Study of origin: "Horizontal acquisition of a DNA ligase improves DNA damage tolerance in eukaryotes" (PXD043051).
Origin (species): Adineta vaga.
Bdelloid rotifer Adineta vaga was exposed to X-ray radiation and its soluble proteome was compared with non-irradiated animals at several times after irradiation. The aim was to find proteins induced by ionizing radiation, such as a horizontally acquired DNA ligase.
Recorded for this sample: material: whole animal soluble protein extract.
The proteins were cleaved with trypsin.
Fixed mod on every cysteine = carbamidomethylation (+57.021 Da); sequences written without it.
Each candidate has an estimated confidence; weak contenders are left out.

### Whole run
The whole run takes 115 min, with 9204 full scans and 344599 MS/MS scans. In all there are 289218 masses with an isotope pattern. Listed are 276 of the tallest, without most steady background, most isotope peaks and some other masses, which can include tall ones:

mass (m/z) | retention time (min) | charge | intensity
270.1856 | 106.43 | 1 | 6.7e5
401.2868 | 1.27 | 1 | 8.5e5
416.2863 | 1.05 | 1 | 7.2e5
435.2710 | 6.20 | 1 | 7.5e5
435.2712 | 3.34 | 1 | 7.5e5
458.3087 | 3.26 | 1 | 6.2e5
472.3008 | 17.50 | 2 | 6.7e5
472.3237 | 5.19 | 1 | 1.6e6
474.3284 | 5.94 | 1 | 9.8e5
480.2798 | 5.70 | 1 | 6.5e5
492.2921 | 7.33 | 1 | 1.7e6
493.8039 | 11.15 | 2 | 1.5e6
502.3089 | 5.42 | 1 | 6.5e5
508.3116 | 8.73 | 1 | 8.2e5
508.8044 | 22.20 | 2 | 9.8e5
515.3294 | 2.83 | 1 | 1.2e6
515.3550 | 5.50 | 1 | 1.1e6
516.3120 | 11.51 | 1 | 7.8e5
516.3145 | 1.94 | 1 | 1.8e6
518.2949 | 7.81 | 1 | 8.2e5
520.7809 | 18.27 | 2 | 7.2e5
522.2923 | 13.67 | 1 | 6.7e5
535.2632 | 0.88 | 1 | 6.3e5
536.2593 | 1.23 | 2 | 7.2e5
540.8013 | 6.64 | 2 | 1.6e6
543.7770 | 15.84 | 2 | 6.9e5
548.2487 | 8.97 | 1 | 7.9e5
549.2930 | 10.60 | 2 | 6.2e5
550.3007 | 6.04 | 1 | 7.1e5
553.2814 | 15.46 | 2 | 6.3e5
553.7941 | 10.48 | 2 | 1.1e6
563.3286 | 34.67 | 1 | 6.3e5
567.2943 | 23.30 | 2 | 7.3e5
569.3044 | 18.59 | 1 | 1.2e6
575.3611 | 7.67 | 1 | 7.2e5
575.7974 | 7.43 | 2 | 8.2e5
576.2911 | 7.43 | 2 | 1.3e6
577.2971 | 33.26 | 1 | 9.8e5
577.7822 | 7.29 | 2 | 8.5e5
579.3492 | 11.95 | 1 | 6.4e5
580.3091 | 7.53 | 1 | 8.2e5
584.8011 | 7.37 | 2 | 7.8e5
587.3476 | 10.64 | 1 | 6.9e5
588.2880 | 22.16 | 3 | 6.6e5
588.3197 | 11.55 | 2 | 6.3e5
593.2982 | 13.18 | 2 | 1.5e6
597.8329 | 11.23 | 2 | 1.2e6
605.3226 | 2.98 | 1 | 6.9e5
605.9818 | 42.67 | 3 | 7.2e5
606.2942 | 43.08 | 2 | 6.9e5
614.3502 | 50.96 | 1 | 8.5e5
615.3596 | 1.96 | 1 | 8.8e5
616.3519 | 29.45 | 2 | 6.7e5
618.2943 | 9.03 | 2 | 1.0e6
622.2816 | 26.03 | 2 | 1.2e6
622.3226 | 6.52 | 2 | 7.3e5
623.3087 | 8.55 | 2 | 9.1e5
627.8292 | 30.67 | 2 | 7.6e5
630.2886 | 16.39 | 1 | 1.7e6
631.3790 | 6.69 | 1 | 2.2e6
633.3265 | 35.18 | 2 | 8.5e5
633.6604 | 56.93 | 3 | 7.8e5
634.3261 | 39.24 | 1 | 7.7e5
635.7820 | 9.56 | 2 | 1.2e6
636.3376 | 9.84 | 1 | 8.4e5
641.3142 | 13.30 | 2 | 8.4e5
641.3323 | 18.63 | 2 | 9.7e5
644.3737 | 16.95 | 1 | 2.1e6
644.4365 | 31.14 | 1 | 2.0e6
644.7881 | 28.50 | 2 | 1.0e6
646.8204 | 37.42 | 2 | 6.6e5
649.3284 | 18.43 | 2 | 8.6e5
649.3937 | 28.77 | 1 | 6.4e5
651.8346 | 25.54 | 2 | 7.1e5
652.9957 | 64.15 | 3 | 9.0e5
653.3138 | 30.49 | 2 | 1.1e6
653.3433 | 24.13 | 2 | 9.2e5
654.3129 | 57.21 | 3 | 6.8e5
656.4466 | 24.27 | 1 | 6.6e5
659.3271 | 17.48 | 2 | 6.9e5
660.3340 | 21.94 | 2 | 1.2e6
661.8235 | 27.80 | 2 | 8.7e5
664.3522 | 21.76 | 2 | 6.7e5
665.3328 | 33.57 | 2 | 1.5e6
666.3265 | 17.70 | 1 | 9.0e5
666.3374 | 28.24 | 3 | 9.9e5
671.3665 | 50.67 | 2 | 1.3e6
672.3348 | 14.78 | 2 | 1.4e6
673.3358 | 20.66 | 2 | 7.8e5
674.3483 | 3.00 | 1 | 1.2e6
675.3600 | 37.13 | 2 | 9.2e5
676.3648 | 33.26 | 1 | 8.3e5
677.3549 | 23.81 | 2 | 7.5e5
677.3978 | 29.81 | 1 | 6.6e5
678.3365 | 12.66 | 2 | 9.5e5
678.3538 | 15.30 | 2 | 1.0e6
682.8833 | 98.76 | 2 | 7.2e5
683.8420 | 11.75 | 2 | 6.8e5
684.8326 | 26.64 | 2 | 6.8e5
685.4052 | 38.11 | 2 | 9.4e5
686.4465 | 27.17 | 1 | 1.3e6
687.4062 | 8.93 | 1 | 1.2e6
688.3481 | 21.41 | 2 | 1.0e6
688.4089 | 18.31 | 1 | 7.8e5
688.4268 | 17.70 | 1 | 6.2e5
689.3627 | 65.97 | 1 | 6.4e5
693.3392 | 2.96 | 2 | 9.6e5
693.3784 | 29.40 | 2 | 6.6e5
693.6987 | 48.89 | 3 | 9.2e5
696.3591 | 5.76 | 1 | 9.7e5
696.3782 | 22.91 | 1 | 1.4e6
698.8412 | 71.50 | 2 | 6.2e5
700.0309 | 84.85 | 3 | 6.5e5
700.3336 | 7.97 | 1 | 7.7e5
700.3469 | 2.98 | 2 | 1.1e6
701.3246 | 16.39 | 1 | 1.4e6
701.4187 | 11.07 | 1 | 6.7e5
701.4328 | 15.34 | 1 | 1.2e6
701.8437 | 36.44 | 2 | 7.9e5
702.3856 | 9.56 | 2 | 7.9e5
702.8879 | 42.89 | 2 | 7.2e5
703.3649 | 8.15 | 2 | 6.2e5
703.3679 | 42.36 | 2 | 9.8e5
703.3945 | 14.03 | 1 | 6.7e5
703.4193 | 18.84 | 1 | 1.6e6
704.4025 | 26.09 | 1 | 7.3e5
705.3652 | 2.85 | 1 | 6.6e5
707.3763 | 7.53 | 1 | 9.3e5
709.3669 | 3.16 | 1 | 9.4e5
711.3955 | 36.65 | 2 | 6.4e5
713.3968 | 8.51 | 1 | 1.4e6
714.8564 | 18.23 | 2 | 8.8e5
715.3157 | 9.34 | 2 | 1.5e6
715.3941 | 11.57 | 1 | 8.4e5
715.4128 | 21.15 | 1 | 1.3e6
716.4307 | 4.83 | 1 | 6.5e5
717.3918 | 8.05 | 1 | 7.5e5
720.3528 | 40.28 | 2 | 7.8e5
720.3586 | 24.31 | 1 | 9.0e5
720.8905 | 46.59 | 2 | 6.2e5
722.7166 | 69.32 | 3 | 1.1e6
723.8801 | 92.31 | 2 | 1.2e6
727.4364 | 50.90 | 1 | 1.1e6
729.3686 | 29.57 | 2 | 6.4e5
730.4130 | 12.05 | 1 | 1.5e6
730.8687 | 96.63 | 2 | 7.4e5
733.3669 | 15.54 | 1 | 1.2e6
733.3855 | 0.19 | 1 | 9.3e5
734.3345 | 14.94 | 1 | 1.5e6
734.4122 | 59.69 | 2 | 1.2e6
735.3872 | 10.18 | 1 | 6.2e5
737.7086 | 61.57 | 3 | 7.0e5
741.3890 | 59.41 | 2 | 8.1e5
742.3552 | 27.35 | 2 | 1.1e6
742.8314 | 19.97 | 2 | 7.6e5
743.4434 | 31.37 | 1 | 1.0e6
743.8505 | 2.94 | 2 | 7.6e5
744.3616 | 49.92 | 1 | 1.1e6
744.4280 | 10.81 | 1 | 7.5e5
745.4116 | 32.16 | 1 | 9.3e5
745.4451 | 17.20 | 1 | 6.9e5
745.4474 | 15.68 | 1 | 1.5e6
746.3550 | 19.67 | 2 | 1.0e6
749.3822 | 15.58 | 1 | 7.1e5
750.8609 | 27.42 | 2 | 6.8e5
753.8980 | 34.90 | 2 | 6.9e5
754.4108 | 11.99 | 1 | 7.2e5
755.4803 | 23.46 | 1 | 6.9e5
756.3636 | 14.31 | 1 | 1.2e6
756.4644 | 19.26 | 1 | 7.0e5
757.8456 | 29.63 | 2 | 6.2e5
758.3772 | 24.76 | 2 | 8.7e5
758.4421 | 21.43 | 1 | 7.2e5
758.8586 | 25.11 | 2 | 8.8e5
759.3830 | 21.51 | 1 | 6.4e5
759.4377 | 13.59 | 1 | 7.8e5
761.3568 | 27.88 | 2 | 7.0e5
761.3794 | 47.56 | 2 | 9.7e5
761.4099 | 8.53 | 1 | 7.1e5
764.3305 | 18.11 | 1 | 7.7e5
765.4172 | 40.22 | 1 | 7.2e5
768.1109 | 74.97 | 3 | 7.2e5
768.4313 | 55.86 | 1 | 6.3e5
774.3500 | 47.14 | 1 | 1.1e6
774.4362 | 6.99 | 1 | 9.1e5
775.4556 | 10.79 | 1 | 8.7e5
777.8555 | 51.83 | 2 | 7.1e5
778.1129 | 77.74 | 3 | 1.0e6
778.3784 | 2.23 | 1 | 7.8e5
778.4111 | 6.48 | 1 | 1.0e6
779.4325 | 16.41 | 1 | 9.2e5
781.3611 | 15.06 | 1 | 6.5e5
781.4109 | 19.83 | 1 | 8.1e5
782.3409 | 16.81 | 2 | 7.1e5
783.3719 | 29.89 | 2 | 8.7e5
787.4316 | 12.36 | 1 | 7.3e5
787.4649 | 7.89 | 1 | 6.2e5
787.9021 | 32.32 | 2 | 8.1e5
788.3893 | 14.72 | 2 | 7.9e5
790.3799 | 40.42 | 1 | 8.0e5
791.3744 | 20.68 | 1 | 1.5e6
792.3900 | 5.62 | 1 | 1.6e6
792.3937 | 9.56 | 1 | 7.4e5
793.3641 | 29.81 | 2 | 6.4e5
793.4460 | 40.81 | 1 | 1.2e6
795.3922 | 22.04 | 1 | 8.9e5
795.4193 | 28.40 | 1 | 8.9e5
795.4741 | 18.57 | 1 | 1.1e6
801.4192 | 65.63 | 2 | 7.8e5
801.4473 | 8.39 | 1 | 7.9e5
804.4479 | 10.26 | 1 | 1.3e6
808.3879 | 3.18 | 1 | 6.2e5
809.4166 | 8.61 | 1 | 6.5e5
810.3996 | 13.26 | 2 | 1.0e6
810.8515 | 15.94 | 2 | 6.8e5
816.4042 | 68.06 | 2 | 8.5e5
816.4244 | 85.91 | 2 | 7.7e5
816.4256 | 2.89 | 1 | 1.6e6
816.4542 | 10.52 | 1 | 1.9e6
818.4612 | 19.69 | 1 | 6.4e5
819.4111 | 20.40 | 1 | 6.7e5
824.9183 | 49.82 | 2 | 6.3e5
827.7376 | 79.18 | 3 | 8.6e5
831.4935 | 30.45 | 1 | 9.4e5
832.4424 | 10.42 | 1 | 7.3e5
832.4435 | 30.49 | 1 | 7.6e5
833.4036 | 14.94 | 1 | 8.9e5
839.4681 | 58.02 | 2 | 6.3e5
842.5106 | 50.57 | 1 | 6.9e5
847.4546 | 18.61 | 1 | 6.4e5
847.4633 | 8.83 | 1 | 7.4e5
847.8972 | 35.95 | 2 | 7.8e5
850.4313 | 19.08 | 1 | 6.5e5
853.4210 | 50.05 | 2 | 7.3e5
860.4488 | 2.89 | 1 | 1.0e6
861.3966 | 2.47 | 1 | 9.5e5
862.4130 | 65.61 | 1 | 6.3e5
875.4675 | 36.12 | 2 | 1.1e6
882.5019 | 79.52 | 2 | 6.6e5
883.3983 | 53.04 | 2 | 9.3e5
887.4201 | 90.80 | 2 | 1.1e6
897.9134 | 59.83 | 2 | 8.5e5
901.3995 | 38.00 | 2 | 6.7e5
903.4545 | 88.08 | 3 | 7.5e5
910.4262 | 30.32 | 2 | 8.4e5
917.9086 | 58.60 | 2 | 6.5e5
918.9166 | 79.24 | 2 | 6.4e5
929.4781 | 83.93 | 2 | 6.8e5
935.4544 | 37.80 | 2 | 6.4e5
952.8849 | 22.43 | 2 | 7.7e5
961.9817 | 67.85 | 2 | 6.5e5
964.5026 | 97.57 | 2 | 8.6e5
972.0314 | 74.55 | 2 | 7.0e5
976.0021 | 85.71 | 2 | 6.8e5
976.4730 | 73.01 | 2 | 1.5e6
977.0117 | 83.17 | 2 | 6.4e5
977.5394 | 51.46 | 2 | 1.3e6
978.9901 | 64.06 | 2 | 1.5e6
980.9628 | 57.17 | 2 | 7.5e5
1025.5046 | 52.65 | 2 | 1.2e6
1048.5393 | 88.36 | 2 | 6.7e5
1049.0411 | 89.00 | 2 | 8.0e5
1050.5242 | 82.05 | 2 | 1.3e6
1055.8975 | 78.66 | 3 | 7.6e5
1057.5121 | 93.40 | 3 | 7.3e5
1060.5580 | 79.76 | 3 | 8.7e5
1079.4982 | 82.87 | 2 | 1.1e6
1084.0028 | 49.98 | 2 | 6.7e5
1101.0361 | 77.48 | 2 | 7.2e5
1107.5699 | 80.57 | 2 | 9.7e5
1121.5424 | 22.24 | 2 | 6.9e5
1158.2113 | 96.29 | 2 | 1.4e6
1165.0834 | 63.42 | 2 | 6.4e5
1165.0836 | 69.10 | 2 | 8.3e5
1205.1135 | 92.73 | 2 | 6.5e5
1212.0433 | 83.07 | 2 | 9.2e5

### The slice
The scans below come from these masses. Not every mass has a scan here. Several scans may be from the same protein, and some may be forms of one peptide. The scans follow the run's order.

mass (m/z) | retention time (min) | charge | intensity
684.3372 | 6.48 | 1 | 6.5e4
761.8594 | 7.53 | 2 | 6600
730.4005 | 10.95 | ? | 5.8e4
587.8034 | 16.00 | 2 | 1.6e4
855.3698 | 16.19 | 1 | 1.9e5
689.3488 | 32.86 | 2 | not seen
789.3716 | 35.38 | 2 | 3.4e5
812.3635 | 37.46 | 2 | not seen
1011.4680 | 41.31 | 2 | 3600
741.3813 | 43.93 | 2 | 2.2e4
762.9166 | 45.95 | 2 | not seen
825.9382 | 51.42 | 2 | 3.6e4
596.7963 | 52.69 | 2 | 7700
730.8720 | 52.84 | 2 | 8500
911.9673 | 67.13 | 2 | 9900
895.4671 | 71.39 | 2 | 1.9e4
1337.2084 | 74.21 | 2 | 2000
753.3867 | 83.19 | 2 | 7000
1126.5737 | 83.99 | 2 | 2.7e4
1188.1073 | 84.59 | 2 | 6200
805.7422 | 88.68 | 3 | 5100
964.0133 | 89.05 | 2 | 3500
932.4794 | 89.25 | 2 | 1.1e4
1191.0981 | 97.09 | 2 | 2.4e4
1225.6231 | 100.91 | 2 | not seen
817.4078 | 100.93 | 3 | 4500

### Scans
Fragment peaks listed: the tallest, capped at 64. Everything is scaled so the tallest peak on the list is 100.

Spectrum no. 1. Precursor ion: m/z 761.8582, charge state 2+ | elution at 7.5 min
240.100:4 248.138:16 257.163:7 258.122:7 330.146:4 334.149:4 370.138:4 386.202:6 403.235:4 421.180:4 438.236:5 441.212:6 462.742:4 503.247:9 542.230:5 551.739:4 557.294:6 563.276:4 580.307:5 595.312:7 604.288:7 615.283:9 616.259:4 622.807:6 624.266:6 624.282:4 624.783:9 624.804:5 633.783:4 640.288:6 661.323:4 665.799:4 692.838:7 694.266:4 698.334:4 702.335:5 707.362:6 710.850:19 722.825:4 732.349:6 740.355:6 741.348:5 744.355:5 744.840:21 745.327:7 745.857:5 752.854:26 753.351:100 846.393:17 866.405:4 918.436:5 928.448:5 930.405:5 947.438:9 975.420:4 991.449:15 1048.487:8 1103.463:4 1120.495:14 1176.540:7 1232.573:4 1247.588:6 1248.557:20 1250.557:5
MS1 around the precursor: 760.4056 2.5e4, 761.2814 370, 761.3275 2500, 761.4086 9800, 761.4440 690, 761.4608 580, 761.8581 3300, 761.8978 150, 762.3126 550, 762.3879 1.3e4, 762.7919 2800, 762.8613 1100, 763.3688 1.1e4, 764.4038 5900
Candidate sequences:
#1 QFATEREEEQQK	80%
#2 none of these	20%
From: MSP domain-containing protein (EDS130_LOCUS1949, A0A813P332, Adineta ricciae), if the peptide is right
Identified fragments:
403.235 → y(3)
661.323 → y(5)
1176.540 → y(9)
1247.588 → y(10)
991.449 → b(8)
1120.495 → b(9)
1248.557 → b(10)
624.783 → b(10) 2+
257.163 → y(2)-H2O
386.202 → y(3)-NH3
928.448 → y(7)-H2O
615.283 → y(10)-H2O 2+
258.122 → b(2)-H2O
330.146 → b(3)-NH3
1103.463 → b(9)-NH3
551.739 → b(9)-H2O 2+
616.259 → b(10)-NH3 2+
248.138 → a(2)
752.854 → precursor-H2O 2+
753.351 → precursor-NH3 2+

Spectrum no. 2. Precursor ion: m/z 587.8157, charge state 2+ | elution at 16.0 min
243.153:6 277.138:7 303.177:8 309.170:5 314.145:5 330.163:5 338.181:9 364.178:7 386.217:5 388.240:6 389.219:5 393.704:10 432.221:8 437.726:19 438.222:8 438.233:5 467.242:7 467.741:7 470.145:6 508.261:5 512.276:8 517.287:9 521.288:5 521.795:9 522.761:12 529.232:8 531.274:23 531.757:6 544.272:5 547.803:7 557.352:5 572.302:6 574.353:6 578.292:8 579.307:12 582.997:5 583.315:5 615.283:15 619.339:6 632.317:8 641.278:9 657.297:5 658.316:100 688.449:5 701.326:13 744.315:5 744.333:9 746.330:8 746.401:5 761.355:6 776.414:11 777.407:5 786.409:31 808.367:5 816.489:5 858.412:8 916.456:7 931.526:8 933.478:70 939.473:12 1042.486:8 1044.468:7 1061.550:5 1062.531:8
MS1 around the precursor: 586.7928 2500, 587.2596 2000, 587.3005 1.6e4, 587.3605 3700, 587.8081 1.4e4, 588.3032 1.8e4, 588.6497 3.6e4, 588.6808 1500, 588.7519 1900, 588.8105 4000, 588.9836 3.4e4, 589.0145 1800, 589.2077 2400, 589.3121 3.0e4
Candidate sequences:
#1 IQFKPEEQR	98%
From: MSP domain-containing protein (EDS130_LOCUS1949, A0A813P332, Adineta ricciae)
Identified fragments:
303.177 → y(2)
432.221 → y(3)
658.316 → y(5)
786.409 → y(6)
393.704 → y(6) 2+
933.478 → y(7)
467.242 → y(7) 2+
1061.550 → y(8)
531.274 → y(8) 2+
389.219 → b(3)
916.456 → y(7)-NH3
522.761 → y(8)-NH3 2+
579.307 → precursor-NH3 2+
467.741 → y(7) 2+ iso1

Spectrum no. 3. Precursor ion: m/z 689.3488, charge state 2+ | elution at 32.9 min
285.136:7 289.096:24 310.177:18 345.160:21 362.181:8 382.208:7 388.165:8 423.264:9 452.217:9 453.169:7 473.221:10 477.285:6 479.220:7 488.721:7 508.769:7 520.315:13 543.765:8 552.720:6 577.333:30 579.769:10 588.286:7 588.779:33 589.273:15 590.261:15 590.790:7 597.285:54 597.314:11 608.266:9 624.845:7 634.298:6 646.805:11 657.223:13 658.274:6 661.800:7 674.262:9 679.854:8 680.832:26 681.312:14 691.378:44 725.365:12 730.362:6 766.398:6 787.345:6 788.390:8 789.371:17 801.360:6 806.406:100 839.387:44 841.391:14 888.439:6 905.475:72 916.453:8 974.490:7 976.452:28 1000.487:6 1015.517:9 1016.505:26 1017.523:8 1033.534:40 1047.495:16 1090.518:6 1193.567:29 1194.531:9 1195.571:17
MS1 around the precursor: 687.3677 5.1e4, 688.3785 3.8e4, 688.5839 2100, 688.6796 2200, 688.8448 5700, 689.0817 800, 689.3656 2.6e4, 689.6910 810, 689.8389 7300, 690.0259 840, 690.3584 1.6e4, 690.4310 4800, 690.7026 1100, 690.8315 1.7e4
Candidate sequences:
#1 AICQVDNGPIYK	99%
From: MSP domain-containing protein (EDS130_LOCUS1949, A0A813P332, Adineta ricciae)
Identified fragments:
310.177 → y(2)
423.264 → y(3)
520.315 → y(4)
577.333 → y(5)
691.378 → y(6)
806.406 → y(7)
905.475 → y(8)
1033.534 → y(9)
1193.567 → y(10)
597.285 → y(10) 2+
345.160 → b(3)
473.221 → b(4)
801.360 → b(7)
788.390 → y(7)-H2O
1015.517 → y(9)-H2O
1016.505 → y(9)-NH3
588.286 → y(10)-H2O 2+
588.779 → y(10)-NH3 2+
680.832 → precursor-NH3 2+
289.096 → internal-CQ
382.208 → internal-NGPI
388.165 → internal-CQV

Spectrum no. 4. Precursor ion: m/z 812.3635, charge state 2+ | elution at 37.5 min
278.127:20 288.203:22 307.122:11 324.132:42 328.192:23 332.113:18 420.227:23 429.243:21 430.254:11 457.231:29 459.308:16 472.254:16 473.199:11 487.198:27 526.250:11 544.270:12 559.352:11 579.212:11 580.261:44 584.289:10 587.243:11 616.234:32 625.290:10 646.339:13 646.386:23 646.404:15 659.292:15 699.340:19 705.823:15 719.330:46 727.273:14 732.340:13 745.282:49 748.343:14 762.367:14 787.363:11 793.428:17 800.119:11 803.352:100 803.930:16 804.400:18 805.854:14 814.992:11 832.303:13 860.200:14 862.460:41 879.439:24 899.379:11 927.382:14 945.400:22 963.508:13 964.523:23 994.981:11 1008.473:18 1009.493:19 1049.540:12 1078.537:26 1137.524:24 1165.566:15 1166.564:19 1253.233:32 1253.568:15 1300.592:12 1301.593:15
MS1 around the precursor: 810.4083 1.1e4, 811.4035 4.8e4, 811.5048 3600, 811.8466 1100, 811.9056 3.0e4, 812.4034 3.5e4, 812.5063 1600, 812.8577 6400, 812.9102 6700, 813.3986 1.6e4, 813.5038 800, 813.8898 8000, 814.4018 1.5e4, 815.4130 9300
Candidate sequences: no reliable match

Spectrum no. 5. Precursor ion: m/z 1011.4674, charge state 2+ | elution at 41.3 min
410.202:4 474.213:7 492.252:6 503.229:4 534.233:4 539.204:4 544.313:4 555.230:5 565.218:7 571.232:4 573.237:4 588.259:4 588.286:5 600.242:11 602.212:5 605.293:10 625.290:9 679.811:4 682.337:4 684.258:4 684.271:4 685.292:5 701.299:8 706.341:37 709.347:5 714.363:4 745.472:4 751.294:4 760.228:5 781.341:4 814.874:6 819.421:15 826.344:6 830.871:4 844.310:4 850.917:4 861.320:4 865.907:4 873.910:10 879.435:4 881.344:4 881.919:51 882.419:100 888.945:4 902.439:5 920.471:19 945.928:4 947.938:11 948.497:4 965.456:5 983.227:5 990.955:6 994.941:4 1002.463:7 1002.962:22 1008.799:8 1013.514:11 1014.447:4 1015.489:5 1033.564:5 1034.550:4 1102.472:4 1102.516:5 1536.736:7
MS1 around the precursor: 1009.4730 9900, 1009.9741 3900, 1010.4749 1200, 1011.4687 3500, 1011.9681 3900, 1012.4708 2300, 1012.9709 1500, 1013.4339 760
Candidate sequences:
#1 AGMPENTCQLTITNQDTK	99%
From: MSP domain-containing protein (EDS130_LOCUS1949, A0A813P332, Adineta ricciae)
Identified fragments:
605.293 → y(5)
706.341 → y(6)
819.421 → y(7)
920.471 → y(8)
1033.564 → y(9)
1536.736 → y(13)
881.919 → y(15) 2+
600.242 → b(6)
701.299 → b(7)
861.320 → b(8)
1102.472 → b(10)
474.213 → y(4)-NH3
588.259 → y(5)-NH3
684.271 → b(7)-NH3
844.310 → b(8)-NH3
1002.463 → precursor-H2O 2+
1002.962 → precursor-NH3 2+
503.229 → internal-TCQL
882.419 → y(15) 2+ iso1

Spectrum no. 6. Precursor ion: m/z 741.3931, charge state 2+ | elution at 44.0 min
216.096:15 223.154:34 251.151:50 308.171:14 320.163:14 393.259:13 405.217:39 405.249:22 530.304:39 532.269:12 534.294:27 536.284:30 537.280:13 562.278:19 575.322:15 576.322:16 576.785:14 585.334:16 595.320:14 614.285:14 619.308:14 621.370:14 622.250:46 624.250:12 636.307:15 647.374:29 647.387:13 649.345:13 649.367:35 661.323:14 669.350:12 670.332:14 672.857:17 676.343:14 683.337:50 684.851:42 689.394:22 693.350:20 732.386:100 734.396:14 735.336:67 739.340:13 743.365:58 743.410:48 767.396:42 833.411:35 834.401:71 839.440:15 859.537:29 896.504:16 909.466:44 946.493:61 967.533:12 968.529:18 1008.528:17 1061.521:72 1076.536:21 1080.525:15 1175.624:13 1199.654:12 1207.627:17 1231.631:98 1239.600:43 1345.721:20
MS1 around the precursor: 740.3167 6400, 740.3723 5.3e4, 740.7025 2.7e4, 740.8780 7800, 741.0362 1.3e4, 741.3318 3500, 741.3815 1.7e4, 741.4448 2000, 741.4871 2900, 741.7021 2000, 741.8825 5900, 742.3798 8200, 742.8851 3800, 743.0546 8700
Candidate sequences:
#1 HLGIDLTSDGVQAR	99%
From: a variant or close relative of MSP domain-containing protein (EDS130_LOCUS1949, A0A813P332, Adineta ricciae)
Identified fragments:
530.304 → y(5)
833.411 → y(8)
946.493 → y(9)
1061.521 → y(10)
1231.631 → y(12)
672.857 → y(13) 2+
251.151 → b(2)
308.171 → b(3)
536.284 → b(5)
649.367 → b(6)
223.154 → a(2)
621.370 → a(6)
732.386 → precursor-H2O 2+

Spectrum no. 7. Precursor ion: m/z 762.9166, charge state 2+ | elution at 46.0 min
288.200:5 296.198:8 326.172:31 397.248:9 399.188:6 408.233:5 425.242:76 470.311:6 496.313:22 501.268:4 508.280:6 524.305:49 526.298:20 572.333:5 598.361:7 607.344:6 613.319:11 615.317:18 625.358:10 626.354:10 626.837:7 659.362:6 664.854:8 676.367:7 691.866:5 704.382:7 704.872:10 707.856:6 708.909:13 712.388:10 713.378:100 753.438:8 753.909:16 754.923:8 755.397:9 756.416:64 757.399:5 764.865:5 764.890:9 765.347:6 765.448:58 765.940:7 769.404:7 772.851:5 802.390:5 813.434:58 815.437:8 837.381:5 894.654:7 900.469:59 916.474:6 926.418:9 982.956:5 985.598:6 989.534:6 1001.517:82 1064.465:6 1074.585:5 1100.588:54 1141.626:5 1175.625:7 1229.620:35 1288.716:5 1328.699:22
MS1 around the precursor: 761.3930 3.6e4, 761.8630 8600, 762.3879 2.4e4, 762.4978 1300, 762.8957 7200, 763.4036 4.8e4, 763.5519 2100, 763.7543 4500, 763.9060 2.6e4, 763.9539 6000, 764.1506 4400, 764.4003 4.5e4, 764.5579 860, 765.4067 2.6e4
Candidate sequences:
#1 VPVEVTSGPSFHLR	99%
From: MSP domain-containing protein (EDS130_LOCUS1949, A0A813P332, Adineta ricciae)
Identified fragments:
288.200 → y(2)
572.333 → y(4)
659.362 → y(5)
756.416 → y(6)
813.434 → y(7)
900.469 → y(8)
1001.517 → y(9)
501.268 → y(9) 2+
1100.588 → y(10)
1229.620 → y(11)
615.317 → y(11) 2+
1328.699 → y(12)
664.854 → y(12) 2+
713.378 → y(13) 2+
296.198 → b(3)
425.242 → b(4)
524.305 → b(5)
625.358 → b(6)
712.388 → b(7)
769.404 → b(8)
408.233 → y(3)-NH3
704.382 → y(13)-H2O 2+
704.872 → y(13)-NH3 2+
607.344 → b(6)-H2O
397.248 → a(4)
496.313 → a(5)
753.909 → precursor-H2O 2+
326.172 → internal-PVE
613.319 → internal-PVEVTS

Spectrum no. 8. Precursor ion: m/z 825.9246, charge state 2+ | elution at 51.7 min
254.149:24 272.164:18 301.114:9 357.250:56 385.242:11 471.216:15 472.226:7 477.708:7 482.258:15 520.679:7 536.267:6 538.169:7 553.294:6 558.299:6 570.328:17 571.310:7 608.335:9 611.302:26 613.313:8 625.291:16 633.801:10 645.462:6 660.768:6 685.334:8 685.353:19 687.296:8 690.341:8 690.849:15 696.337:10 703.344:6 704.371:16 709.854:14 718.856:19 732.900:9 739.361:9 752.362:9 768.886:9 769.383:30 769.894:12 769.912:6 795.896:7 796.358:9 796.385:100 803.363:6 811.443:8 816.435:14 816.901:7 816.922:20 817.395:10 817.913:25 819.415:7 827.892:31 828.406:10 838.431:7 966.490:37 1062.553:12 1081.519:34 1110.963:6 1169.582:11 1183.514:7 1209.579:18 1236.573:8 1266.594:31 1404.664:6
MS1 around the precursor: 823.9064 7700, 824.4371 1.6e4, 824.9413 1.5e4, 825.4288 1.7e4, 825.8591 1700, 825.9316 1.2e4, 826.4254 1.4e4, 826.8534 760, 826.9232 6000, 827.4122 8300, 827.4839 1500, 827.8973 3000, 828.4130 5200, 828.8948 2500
Candidate sequences:
#1 LTGIGQDGIGQEFSTK	99%
From: MSP domain-containing protein (EDS130_LOCUS1949, A0A813P332, Adineta ricciae)
Identified fragments:
482.258 → y(4)
611.302 → y(5)
739.361 → y(6)
796.385 → y(7)
966.490 → y(9)
1081.519 → y(10)
1209.579 → y(11)
1266.594 → y(12)
633.801 → y(12) 2+
690.341 → y(13) 2+
718.856 → y(14) 2+
769.383 → y(15) 2+
272.164 → b(3)
385.242 → b(4)
570.328 → b(6)
685.353 → b(7)
1169.582 → b(12)
625.291 → y(12)-NH3 2+
709.854 → y(14)-H2O 2+
254.149 → b(3)-H2O
553.294 → b(6)-NH3
838.431 → b(9)-NH3
357.250 → a(4)
816.922 → precursor-H2O 2+
817.395 → precursor-NH3 2+
301.114 → internal-GQD

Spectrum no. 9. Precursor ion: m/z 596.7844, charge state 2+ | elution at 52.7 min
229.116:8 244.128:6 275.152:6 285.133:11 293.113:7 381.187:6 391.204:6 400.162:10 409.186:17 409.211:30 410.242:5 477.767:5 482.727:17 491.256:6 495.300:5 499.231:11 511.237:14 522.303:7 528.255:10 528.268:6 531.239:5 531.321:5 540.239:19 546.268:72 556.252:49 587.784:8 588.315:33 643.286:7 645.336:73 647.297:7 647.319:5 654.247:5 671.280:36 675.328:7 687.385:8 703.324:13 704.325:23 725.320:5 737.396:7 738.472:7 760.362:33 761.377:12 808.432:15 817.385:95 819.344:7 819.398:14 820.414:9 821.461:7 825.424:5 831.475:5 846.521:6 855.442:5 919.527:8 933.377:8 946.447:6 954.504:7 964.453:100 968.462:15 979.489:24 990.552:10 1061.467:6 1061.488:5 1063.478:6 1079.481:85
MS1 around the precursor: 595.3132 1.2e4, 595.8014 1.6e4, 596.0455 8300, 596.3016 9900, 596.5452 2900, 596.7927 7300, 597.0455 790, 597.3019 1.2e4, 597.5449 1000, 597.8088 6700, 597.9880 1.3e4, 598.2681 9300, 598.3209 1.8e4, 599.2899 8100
Candidate sequences:
#1 LDFGDVHFDK	99%
From: a variant or close relative of MSP domain-containing protein (EDS130_LOCUS1949, A0A813P332, Adineta ricciae)
Identified fragments:
409.211 → y(3)
546.268 → y(4)
645.336 → y(5)
760.362 → y(6)
817.385 → y(7)
964.453 → y(8)
482.727 → y(8) 2+
1079.481 → y(9)
540.239 → y(9) 2+
229.116 → b(2)
647.297 → b(6)
244.128 → y(2)-H2O
528.255 → y(4)-H2O
946.447 → y(8)-H2O
1061.467 → y(9)-H2O
531.239 → y(9)-H2O 2+
587.784 → precursor-H2O 2+
285.133 → internal-HF
400.162 → internal-HFD
409.186 → internal-GDVH
499.231 → internal-DVHF

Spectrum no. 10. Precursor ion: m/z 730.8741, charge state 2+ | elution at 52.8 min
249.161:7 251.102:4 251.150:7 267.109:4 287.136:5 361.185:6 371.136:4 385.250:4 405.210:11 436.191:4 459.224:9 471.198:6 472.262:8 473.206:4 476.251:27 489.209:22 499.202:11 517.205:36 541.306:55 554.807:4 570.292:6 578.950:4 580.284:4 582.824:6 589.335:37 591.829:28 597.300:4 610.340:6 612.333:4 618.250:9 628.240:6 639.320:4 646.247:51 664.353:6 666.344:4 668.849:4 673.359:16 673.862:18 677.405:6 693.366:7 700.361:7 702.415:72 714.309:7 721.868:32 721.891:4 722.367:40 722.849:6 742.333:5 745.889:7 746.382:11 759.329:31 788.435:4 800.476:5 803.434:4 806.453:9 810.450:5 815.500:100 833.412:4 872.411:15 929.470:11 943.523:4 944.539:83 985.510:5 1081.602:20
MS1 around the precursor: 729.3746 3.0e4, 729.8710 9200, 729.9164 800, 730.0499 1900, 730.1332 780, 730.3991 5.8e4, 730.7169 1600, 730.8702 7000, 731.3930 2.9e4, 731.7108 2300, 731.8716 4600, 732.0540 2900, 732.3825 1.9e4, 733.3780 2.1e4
Candidate sequences:
#1 DYTHEILIATER	50%
#2 DYTHELLIATER	50%
Mass alone cannot separate the I and L versions.
From: MSP domain-containing protein (EDS130_LOCUS1949, A0A813P332, Adineta ricciae)
Identified fragments (first sequence):
405.210 → y(3)
476.251 → y(4)
589.335 → y(5)
702.415 → y(6)
815.500 → y(7)
944.539 → y(8)
1081.602 → y(9)
541.306 → y(9) 2+
591.829 → y(10) 2+
673.359 → y(11) 2+
517.205 → b(4)
646.247 → b(5)
759.329 → b(6)
872.411 → b(7)
985.510 → b(8)
287.136 → y(2)-NH3
459.224 → y(4)-NH3
582.824 → y(10)-H2O 2+
664.353 → y(11)-H2O 2+
499.202 → b(4)-H2O
628.240 → b(5)-H2O
570.292 → b(10)-H2O 2+
251.102 → a(2)
489.209 → a(4)
618.250 → a(5)
721.868 → precursor-H2O 2+
722.367 → precursor-NH3 2+
267.109 → internal-HE
673.862 → y(11) 2+ iso1

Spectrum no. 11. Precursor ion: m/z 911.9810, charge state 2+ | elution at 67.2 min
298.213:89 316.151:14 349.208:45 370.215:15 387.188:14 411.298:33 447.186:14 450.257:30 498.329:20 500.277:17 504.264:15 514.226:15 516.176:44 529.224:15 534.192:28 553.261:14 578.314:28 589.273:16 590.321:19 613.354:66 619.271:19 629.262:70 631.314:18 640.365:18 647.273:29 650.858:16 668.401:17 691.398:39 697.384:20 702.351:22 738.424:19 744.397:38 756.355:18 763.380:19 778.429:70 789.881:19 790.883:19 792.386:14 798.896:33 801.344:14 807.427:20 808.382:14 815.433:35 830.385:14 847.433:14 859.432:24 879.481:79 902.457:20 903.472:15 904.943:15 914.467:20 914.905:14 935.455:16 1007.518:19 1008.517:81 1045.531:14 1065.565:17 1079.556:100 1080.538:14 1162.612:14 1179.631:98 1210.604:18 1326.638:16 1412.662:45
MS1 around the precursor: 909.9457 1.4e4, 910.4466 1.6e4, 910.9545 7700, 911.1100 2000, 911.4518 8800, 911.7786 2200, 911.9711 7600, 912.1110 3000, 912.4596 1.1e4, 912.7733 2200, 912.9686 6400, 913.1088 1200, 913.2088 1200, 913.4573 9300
Candidate sequences:
#1 IIALSDMAETSLQTTTK	99%
From: MSP domain-containing protein (EDS130_LOCUS1949, A0A813P332, Adineta ricciae)
Identified fragments:
349.208 → y(3)
450.257 → y(4)
578.314 → y(5)
691.398 → y(6)
778.429 → y(7)
879.481 → y(8)
1008.517 → y(9)
1079.556 → y(10)
1210.604 → y(11)
1412.662 → y(13)
763.380 → y(14) 2+
798.896 → y(15) 2+
298.213 → b(3)
411.298 → b(4)
498.329 → b(5)
613.354 → b(6)
744.397 → b(7)
815.433 → b(8)
1045.531 → b(10)
789.881 → y(15)-H2O 2+
903.472 → precursor-NH3 2+
316.151 → internal-LSD
387.188 → internal-ALSD

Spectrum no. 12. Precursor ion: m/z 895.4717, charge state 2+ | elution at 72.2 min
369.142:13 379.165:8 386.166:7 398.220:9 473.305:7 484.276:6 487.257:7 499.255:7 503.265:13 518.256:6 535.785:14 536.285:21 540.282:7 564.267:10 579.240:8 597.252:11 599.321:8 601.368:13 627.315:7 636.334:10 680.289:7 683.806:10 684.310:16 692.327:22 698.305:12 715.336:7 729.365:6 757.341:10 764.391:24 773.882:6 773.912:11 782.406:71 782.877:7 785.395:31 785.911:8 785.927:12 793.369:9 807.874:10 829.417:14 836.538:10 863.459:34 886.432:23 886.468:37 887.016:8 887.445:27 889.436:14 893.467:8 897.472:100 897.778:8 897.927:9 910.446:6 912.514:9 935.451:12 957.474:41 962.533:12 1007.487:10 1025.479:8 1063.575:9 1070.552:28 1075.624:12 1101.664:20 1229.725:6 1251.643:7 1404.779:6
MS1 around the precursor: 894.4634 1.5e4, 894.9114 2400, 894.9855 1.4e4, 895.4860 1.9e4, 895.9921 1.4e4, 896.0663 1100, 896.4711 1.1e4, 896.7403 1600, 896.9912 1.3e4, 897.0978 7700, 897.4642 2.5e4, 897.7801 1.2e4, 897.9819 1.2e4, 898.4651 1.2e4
Candidate sequences:
#1 QQ[+0.9840]QLDTLVVQNFVEK	55%
#2 QQQ[+0.9840]LDTLVVQNFVEK	40%
Localization is not certain.
From: MSP domain-containing protein (EDS130_LOCUS1949, A0A813P332, Adineta ricciae)
Identified fragments (first sequence):
636.334 → y(5)
764.391 → y(6)
863.459 → y(7)
962.533 → y(8)
1075.624 → y(9)
1404.779 → y(12)
386.166 → b(3)
499.255 → b(4)
715.336 → b(6)
369.142 → b(3)-NH3
597.252 → b(5)-NH3
698.305 → b(6)-NH3
910.446 → b(8)-NH3
1251.643 → b(11)-NH3
886.468 → precursor-H2O 2+

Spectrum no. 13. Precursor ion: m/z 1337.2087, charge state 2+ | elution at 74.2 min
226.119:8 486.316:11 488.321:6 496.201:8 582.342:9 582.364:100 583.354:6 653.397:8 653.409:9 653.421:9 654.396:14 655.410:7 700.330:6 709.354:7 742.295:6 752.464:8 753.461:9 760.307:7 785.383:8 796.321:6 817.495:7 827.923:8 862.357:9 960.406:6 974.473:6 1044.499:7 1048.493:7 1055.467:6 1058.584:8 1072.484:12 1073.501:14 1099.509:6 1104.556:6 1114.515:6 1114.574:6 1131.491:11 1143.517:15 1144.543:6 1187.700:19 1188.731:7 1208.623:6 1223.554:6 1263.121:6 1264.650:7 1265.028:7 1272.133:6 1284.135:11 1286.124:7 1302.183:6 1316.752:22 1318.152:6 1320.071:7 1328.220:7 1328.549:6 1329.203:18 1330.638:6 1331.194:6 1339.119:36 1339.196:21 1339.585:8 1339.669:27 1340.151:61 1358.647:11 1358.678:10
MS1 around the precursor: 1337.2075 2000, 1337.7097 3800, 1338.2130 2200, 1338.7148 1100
Candidate sequences:
#1 GSEVADSNAQIATLEPQPLVAPPQIK	90%
From: MSP domain-containing protein (EDS130_LOCUS1949, A0A813P332, Adineta ricciae)
Identified fragments:
582.364 → y(5)
653.397 → y(6)
752.464 → y(7)
1187.700 → y(11)
1316.752 → y(12)
760.307 → b(8)
1072.484 → b(11)
1143.517 → b(12)
742.295 → b(8)-H2O
1055.467 → b(11)-NH3

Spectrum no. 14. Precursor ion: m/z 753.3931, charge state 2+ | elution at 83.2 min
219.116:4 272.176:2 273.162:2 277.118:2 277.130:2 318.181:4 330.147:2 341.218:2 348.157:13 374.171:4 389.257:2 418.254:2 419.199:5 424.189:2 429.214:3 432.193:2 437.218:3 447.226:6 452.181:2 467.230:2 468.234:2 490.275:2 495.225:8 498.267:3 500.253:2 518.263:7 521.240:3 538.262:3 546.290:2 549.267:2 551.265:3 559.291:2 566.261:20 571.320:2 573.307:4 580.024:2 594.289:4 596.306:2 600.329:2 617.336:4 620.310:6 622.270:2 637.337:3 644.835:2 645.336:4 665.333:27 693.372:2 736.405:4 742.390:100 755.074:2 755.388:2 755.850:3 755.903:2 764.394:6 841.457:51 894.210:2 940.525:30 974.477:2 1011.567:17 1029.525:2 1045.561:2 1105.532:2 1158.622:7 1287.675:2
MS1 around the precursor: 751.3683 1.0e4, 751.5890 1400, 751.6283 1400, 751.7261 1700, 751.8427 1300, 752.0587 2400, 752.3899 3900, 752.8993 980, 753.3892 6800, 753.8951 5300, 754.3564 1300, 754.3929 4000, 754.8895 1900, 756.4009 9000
Candidate sequences:
#1 AFEFAVVPFPEPR	99%
From: a variant or close relative of MSP domain-containing protein (EDS130_LOCUS1949, A0A813P332, Adineta ricciae)
Identified fragments:
272.176 → y(2)
498.267 → y(4)
645.336 → y(5)
742.390 → y(6)
841.457 → y(7)
940.525 → y(8)
1011.567 → y(9)
1158.622 → y(10)
1287.675 → y(11)
219.116 → b(2)
348.157 → b(3)
495.225 → b(4)
566.261 → b(5)
665.333 → b(6)
764.394 → b(7)
330.147 → b(3)-H2O
467.230 → a(4)
637.337 → a(6)
736.405 → a(7)
277.118 → internal-FE
318.181 → internal-FAV
374.171 → internal-FPE
424.189 → internal-FEF
447.226 → internal-EFAV

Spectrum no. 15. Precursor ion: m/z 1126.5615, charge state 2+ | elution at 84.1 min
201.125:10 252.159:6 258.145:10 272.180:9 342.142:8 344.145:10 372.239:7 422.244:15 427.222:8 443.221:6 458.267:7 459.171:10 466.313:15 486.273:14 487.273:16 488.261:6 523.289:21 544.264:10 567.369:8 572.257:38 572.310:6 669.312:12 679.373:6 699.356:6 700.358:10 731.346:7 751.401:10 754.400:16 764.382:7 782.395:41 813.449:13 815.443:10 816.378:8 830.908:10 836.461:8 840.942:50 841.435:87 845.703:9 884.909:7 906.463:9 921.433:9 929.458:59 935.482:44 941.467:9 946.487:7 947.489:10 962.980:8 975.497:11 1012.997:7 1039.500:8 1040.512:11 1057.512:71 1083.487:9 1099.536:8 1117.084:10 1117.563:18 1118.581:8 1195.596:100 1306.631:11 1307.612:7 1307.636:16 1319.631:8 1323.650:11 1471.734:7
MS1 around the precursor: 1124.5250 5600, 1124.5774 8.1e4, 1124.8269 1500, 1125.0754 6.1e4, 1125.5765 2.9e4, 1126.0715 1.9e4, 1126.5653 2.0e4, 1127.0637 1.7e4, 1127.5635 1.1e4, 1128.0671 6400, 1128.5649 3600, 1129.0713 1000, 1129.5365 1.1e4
Candidate sequences:
#1 VDIDEPLFQPYPSDITFQK	99%
From: MSP domain-containing protein (EDS130_LOCUS1949, A0A813P332, Adineta ricciae)
Identified fragments:
422.244 → y(3)
523.289 → y(4)
751.401 → y(6)
935.482 → y(8)
1195.596 → y(10)
1323.650 → y(11)
840.942 → y(14) 2+
962.980 → y(16) 2+
443.221 → b(4)
572.257 → b(5)
669.312 → b(6)
782.395 → b(7)
929.458 → b(8)
1057.512 → b(9)
258.145 → y(2)-NH3
1306.631 → y(11)-NH3
764.382 → b(7)-H2O
1039.500 → b(9)-H2O
1040.512 → b(9)-NH3
544.264 → a(5)
754.400 → a(7)
1117.563 → precursor-H2O 2+
344.145 → internal-DID
486.273 → internal-PLFQ
1307.636 → y(11)-NH3 iso1

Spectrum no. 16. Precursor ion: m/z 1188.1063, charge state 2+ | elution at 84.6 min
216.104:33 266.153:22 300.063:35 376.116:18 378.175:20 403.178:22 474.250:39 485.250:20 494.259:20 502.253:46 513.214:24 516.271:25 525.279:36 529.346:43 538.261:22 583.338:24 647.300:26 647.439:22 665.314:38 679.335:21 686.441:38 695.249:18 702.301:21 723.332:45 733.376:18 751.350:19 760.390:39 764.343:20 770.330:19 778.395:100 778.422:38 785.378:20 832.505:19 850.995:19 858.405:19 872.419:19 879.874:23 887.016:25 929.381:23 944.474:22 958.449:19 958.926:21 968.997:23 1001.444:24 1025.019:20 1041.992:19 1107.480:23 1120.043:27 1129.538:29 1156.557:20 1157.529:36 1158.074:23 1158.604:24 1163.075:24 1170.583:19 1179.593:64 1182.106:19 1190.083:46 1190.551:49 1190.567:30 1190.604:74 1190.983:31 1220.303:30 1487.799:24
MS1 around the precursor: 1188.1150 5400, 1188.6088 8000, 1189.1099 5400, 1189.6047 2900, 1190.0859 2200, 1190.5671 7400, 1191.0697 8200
Candidate sequences:
#1 LNVNTNESPSAGPFDFGVLIQR	60%
#2 none of these	40%
From: a variant or close relative of MSP domain-containing protein (EDS130_LOCUS1949, A0A813P332, Adineta ricciae), if the peptide is right
Identified fragments:
529.346 → y(4)
832.505 → y(7)
785.378 → b(7)
872.419 → b(8)
1179.593 → precursor-NH3 2+

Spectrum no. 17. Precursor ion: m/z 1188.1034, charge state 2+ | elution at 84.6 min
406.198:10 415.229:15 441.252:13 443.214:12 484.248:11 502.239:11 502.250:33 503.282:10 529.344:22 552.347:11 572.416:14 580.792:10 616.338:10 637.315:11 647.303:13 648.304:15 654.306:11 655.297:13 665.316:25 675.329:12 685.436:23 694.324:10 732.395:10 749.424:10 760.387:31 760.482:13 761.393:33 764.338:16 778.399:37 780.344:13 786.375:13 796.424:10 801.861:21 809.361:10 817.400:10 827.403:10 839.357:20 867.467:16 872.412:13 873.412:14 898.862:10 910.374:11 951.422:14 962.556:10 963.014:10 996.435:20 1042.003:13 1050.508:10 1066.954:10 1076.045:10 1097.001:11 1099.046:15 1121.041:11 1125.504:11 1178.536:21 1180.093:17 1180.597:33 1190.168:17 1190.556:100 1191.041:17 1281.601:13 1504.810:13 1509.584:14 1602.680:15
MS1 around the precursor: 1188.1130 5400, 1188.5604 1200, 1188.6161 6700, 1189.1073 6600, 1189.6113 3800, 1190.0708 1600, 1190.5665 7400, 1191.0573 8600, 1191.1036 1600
Candidate sequences:
#1 LNVNTNESPSAGPFDFGVLIQR	60%
#2 none of these	40%
From: a variant or close relative of MSP domain-containing protein (EDS130_LOCUS1949, A0A813P332, Adineta ricciae), if the peptide is right
Identified fragments:
529.344 → y(4)
685.436 → y(6)
441.252 → b(4)
872.412 → b(8)
1281.601 → b(13)
616.338 → y(11)-NH3 2+
873.412 → b(8) iso1

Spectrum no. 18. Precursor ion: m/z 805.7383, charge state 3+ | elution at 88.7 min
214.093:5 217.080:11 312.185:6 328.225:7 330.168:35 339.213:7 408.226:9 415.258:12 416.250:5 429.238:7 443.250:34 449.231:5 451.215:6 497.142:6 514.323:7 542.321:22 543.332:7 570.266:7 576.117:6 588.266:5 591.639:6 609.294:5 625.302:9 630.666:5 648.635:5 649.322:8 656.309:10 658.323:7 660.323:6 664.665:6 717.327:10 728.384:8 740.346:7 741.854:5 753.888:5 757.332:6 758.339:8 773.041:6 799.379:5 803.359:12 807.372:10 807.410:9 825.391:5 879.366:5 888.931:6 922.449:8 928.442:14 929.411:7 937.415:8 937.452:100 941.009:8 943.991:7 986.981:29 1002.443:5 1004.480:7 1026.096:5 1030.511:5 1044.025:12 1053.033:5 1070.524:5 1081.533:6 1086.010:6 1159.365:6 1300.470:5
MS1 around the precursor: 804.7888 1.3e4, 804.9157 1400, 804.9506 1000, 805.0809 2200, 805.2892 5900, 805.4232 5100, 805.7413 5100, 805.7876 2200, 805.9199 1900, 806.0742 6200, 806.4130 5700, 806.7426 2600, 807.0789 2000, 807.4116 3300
Candidate sequences:
#1 SELIVPQIDTSDISSIFEEHR	90%
From: a variant or close relative of MSP domain-containing protein (EDS130_LOCUS1949, A0A813P332, Adineta ricciae)
Identified fragments:
570.266 → y(4)
717.327 → y(5)
1004.480 → y(8)
660.323 → y(11) 2+
888.931 → y(15) 2+
937.452 → y(16) 2+
986.981 → y(17) 2+
217.080 → b(2)
330.168 → b(3)
443.250 → b(4)
542.321 → b(5)
928.442 → y(16)-H2O 2+
415.258 → a(4)
514.323 → a(5)

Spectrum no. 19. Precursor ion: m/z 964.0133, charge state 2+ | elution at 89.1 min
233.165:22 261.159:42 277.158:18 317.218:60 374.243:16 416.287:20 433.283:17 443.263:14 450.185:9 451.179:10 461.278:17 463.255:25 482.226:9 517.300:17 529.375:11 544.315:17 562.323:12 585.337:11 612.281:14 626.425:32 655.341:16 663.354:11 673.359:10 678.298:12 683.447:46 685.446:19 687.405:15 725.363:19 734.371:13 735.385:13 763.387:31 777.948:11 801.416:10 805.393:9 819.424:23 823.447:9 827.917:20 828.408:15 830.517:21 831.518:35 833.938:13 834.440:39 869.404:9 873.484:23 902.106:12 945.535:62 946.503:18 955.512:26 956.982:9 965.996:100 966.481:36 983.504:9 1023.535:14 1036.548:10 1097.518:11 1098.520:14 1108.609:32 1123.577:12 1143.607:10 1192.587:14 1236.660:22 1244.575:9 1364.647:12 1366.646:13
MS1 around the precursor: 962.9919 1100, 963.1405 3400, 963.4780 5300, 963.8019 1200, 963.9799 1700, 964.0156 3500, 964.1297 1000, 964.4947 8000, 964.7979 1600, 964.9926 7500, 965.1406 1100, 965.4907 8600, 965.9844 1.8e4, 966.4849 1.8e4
Candidate sequences:
#1 FILSTEQYDFGPLVLGK	99%
From: a variant or close relative of MSP domain-containing protein (EDS130_LOCUS1949, A0A813P332, Adineta ricciae)
Identified fragments:
317.218 → y(3)
416.287 → y(4)
529.375 → y(5)
626.425 → y(6)
683.447 → y(7)
830.517 → y(8)
945.535 → y(9)
1108.609 → y(10)
1236.660 → y(11)
833.938 → y(15) 2+
261.159 → b(2)
374.243 → b(3)
461.278 → b(4)
562.323 → b(5)
819.424 → b(7)
1097.518 → b(9)
1244.575 → b(10)
725.363 → y(13)-NH3 2+
443.263 → b(4)-H2O
544.315 → b(5)-H2O
673.359 → b(6)-H2O
801.416 → b(7)-H2O
233.165 → a(2)
433.283 → a(4)
955.512 → precursor-NH3 2+
1098.520 → b(9) iso1

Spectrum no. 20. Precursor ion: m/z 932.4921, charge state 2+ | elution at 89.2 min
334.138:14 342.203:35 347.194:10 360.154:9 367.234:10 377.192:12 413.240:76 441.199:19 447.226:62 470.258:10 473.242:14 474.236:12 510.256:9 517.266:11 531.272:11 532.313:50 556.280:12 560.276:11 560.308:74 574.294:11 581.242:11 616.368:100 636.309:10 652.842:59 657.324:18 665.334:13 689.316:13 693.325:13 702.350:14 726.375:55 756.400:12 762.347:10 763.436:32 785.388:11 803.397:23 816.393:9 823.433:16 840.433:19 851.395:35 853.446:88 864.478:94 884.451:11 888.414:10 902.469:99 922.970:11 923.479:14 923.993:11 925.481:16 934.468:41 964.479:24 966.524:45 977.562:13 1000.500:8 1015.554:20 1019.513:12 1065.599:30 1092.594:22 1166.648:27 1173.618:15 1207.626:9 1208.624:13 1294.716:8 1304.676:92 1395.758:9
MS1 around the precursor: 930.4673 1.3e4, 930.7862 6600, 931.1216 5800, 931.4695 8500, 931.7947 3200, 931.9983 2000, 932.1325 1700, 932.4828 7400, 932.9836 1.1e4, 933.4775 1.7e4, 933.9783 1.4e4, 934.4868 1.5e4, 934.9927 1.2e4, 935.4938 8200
Candidate sequences:
#1 AILDFPDDITFPTTAVK	99%
From: MSP domain-containing protein (EDS130_LOCUS1949, A0A813P332, Adineta ricciae)
Identified fragments:
616.368 → y(6)
763.436 → y(7)
864.478 → y(8)
977.562 → y(9)
1092.594 → y(10)
1207.626 → y(11)
1304.676 → y(12)
652.842 → y(12) 2+
726.375 → y(13) 2+
840.433 → y(15) 2+
413.240 → b(4)
560.308 → b(5)
1000.500 → b(9)
532.313 → a(5)
923.479 → precursor-H2O 2+
342.203 → internal-ILD
360.154 → internal-DFP
441.199 → internal-PDDI
447.226 → internal-TFPT
470.258 → internal-PTTAV
473.242 → internal-LDFP
689.316 → internal-PDDITF
1208.624 → y(11) iso1
Probable co-eluting peptide: YGPFDLSAIPIGAYEPR (2+), giving b(6) 693.325, b(8) 851.395, y(8) 902.469, b(9) 964.479, y(9) 1015.554

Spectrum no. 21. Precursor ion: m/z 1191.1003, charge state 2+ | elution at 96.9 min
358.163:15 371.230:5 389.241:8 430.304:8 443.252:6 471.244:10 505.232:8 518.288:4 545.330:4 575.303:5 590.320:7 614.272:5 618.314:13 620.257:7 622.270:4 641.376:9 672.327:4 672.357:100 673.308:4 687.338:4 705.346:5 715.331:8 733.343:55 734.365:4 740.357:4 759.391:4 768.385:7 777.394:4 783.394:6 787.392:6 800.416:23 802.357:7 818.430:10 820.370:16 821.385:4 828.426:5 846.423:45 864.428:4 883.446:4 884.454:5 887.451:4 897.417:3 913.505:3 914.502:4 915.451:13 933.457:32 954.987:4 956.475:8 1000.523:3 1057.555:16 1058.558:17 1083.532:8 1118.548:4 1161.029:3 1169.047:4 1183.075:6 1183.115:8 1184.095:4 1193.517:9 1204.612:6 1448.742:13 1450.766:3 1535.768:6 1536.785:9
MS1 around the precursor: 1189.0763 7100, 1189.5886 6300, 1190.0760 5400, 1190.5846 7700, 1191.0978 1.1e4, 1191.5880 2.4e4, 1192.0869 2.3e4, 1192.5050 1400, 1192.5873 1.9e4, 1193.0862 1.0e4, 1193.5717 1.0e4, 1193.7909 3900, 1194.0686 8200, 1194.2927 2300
Candidate sequences:
#1 IDEIFDISPFFGSLQPGEIEK	99%
From: MSP domain-containing protein (EDS130_LOCUS1949, A0A813P332, Adineta ricciae)
Identified fragments:
389.241 → y(3)
518.288 → y(4)
575.303 → y(5)
672.357 → y(6)
800.416 → y(7)
913.505 → y(8)
1000.523 → y(9)
1057.555 → y(10)
1204.612 → y(11)
1448.742 → y(13)
1535.768 → y(14)
768.385 → y(14) 2+
358.163 → b(3)
471.244 → b(4)
618.314 → b(5)
733.343 → b(6)
846.423 → b(7)
933.457 → b(8)
371.230 → y(3)-H2O
783.394 → y(7)-NH3
759.391 → y(14)-H2O 2+
715.331 → b(6)-H2O
828.426 → b(7)-H2O
915.451 → b(8)-H2O
443.252 → a(4)
590.320 → a(5)
705.346 → a(6)
818.430 → a(7)
505.232 → internal-DEIF
914.502 → y(8) iso1
1058.558 → y(10) iso1
1536.785 → y(14) iso1

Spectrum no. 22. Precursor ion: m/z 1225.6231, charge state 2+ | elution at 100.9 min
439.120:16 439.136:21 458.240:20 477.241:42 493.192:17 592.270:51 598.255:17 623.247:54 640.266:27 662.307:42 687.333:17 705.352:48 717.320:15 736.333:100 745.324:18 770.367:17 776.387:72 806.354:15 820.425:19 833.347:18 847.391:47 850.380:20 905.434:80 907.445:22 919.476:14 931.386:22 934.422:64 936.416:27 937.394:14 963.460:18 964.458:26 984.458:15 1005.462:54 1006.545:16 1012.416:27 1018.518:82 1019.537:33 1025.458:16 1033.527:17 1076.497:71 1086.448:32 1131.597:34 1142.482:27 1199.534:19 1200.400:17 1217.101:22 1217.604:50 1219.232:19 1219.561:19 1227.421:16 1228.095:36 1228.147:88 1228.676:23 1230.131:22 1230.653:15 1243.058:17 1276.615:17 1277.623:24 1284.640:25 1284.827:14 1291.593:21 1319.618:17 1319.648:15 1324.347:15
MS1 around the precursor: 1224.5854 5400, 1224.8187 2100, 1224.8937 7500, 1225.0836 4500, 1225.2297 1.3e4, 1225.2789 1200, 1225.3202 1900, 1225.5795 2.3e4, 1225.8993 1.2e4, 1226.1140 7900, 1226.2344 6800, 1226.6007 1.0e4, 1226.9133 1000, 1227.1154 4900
Candidate sequences: no peptide assigned

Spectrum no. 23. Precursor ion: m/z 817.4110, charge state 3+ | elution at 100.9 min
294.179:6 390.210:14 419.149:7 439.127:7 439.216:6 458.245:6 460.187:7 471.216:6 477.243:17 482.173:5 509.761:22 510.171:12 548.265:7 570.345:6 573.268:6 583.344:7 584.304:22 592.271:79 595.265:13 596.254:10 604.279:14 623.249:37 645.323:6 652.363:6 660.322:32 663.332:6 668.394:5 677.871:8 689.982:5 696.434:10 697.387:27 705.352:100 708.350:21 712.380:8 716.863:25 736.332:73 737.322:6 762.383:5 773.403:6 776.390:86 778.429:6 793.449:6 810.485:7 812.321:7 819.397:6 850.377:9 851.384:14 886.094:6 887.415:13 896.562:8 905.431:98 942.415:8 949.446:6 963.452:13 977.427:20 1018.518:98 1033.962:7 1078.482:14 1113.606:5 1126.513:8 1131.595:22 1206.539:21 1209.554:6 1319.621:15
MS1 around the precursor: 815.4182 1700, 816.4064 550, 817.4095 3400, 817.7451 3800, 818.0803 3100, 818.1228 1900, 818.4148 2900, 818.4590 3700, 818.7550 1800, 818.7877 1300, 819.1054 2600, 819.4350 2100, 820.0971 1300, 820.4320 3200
Candidate sequences: unknown

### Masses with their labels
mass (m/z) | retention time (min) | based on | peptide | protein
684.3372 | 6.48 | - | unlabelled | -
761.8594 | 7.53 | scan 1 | QFATEREEEQQK (uncertain) | MSP domain-containing protein (A0A813P332), if the peptide is right
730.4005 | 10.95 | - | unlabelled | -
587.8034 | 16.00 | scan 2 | IQFKPEEQR | MSP domain-containing protein (A0A813P332)
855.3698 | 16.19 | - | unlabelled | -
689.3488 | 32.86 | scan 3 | AICQVDNGPIYK | MSP domain-containing protein (A0A813P332)
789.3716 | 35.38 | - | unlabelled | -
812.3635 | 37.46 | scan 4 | unlabelled | -
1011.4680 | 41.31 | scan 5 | AGMPENTCQLTITNQDTK | MSP domain-containing protein (A0A813P332)
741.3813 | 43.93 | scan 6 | HLGIDLTSDGVQAR | a variant or close relative of MSP domain-containing protein (A0A813P332)
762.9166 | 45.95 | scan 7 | VPVEVTSGPSFHLR | MSP domain-containing protein (A0A813P332)
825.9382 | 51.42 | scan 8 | LTGIGQDGIGQEFSTK | MSP domain-containing protein (A0A813P332)
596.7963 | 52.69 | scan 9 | LDFGDVHFDK | a variant or close relative of MSP domain-containing protein (A0A813P332)
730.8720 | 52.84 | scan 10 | DYTHEILIATER (I or L uncertain) | MSP domain-containing protein (A0A813P332)
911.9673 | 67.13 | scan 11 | IIALSDMAETSLQTTTK | MSP domain-containing protein (A0A813P332)
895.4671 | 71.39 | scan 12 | QQ[+0.9840]QLDTLVVQNFVEK (site uncertain) | MSP domain-containing protein (A0A813P332)
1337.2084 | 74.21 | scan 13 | GSEVADSNAQIATLEPQPLVAPPQIK | MSP domain-containing protein (A0A813P332)
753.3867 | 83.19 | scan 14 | AFEFAVVPFPEPR | a variant or close relative of MSP domain-containing protein (A0A813P332)
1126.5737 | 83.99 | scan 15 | VDIDEPLFQPYPSDITFQK | MSP domain-containing protein (A0A813P332)
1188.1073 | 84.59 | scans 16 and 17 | LNVNTNESPSAGPFDFGVLIQR (uncertain) | a variant or close relative of MSP domain-containing protein (A0A813P332), if the peptide is right
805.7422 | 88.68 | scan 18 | SELIVPQIDTSDISSIFEEHR | a variant or close relative of MSP domain-containing protein (A0A813P332)
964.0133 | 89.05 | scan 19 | FILSTEQYDFGPLVLGK | a variant or close relative of MSP domain-containing protein (A0A813P332)
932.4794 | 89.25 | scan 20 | AILDFPDDITFPTTAVK | MSP domain-containing protein (A0A813P332)
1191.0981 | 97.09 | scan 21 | IDEIFDISPFFGSLQPGEIEK | MSP domain-containing protein (A0A813P332)
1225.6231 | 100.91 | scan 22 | unlabelled | -
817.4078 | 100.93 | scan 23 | unlabelled | -

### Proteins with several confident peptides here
- Scans 2, 3, 5, 6, 7, 8, 9, 10, 11, 12, 13, 14, 15, 18, 19, 20 and 21: 17 peptides of MSP domain-containing protein (EDS130_LOCUS1949, A0A813P332, Adineta ricciae) or of its close relatives. Scans 1, 16 and 17 may belong here too.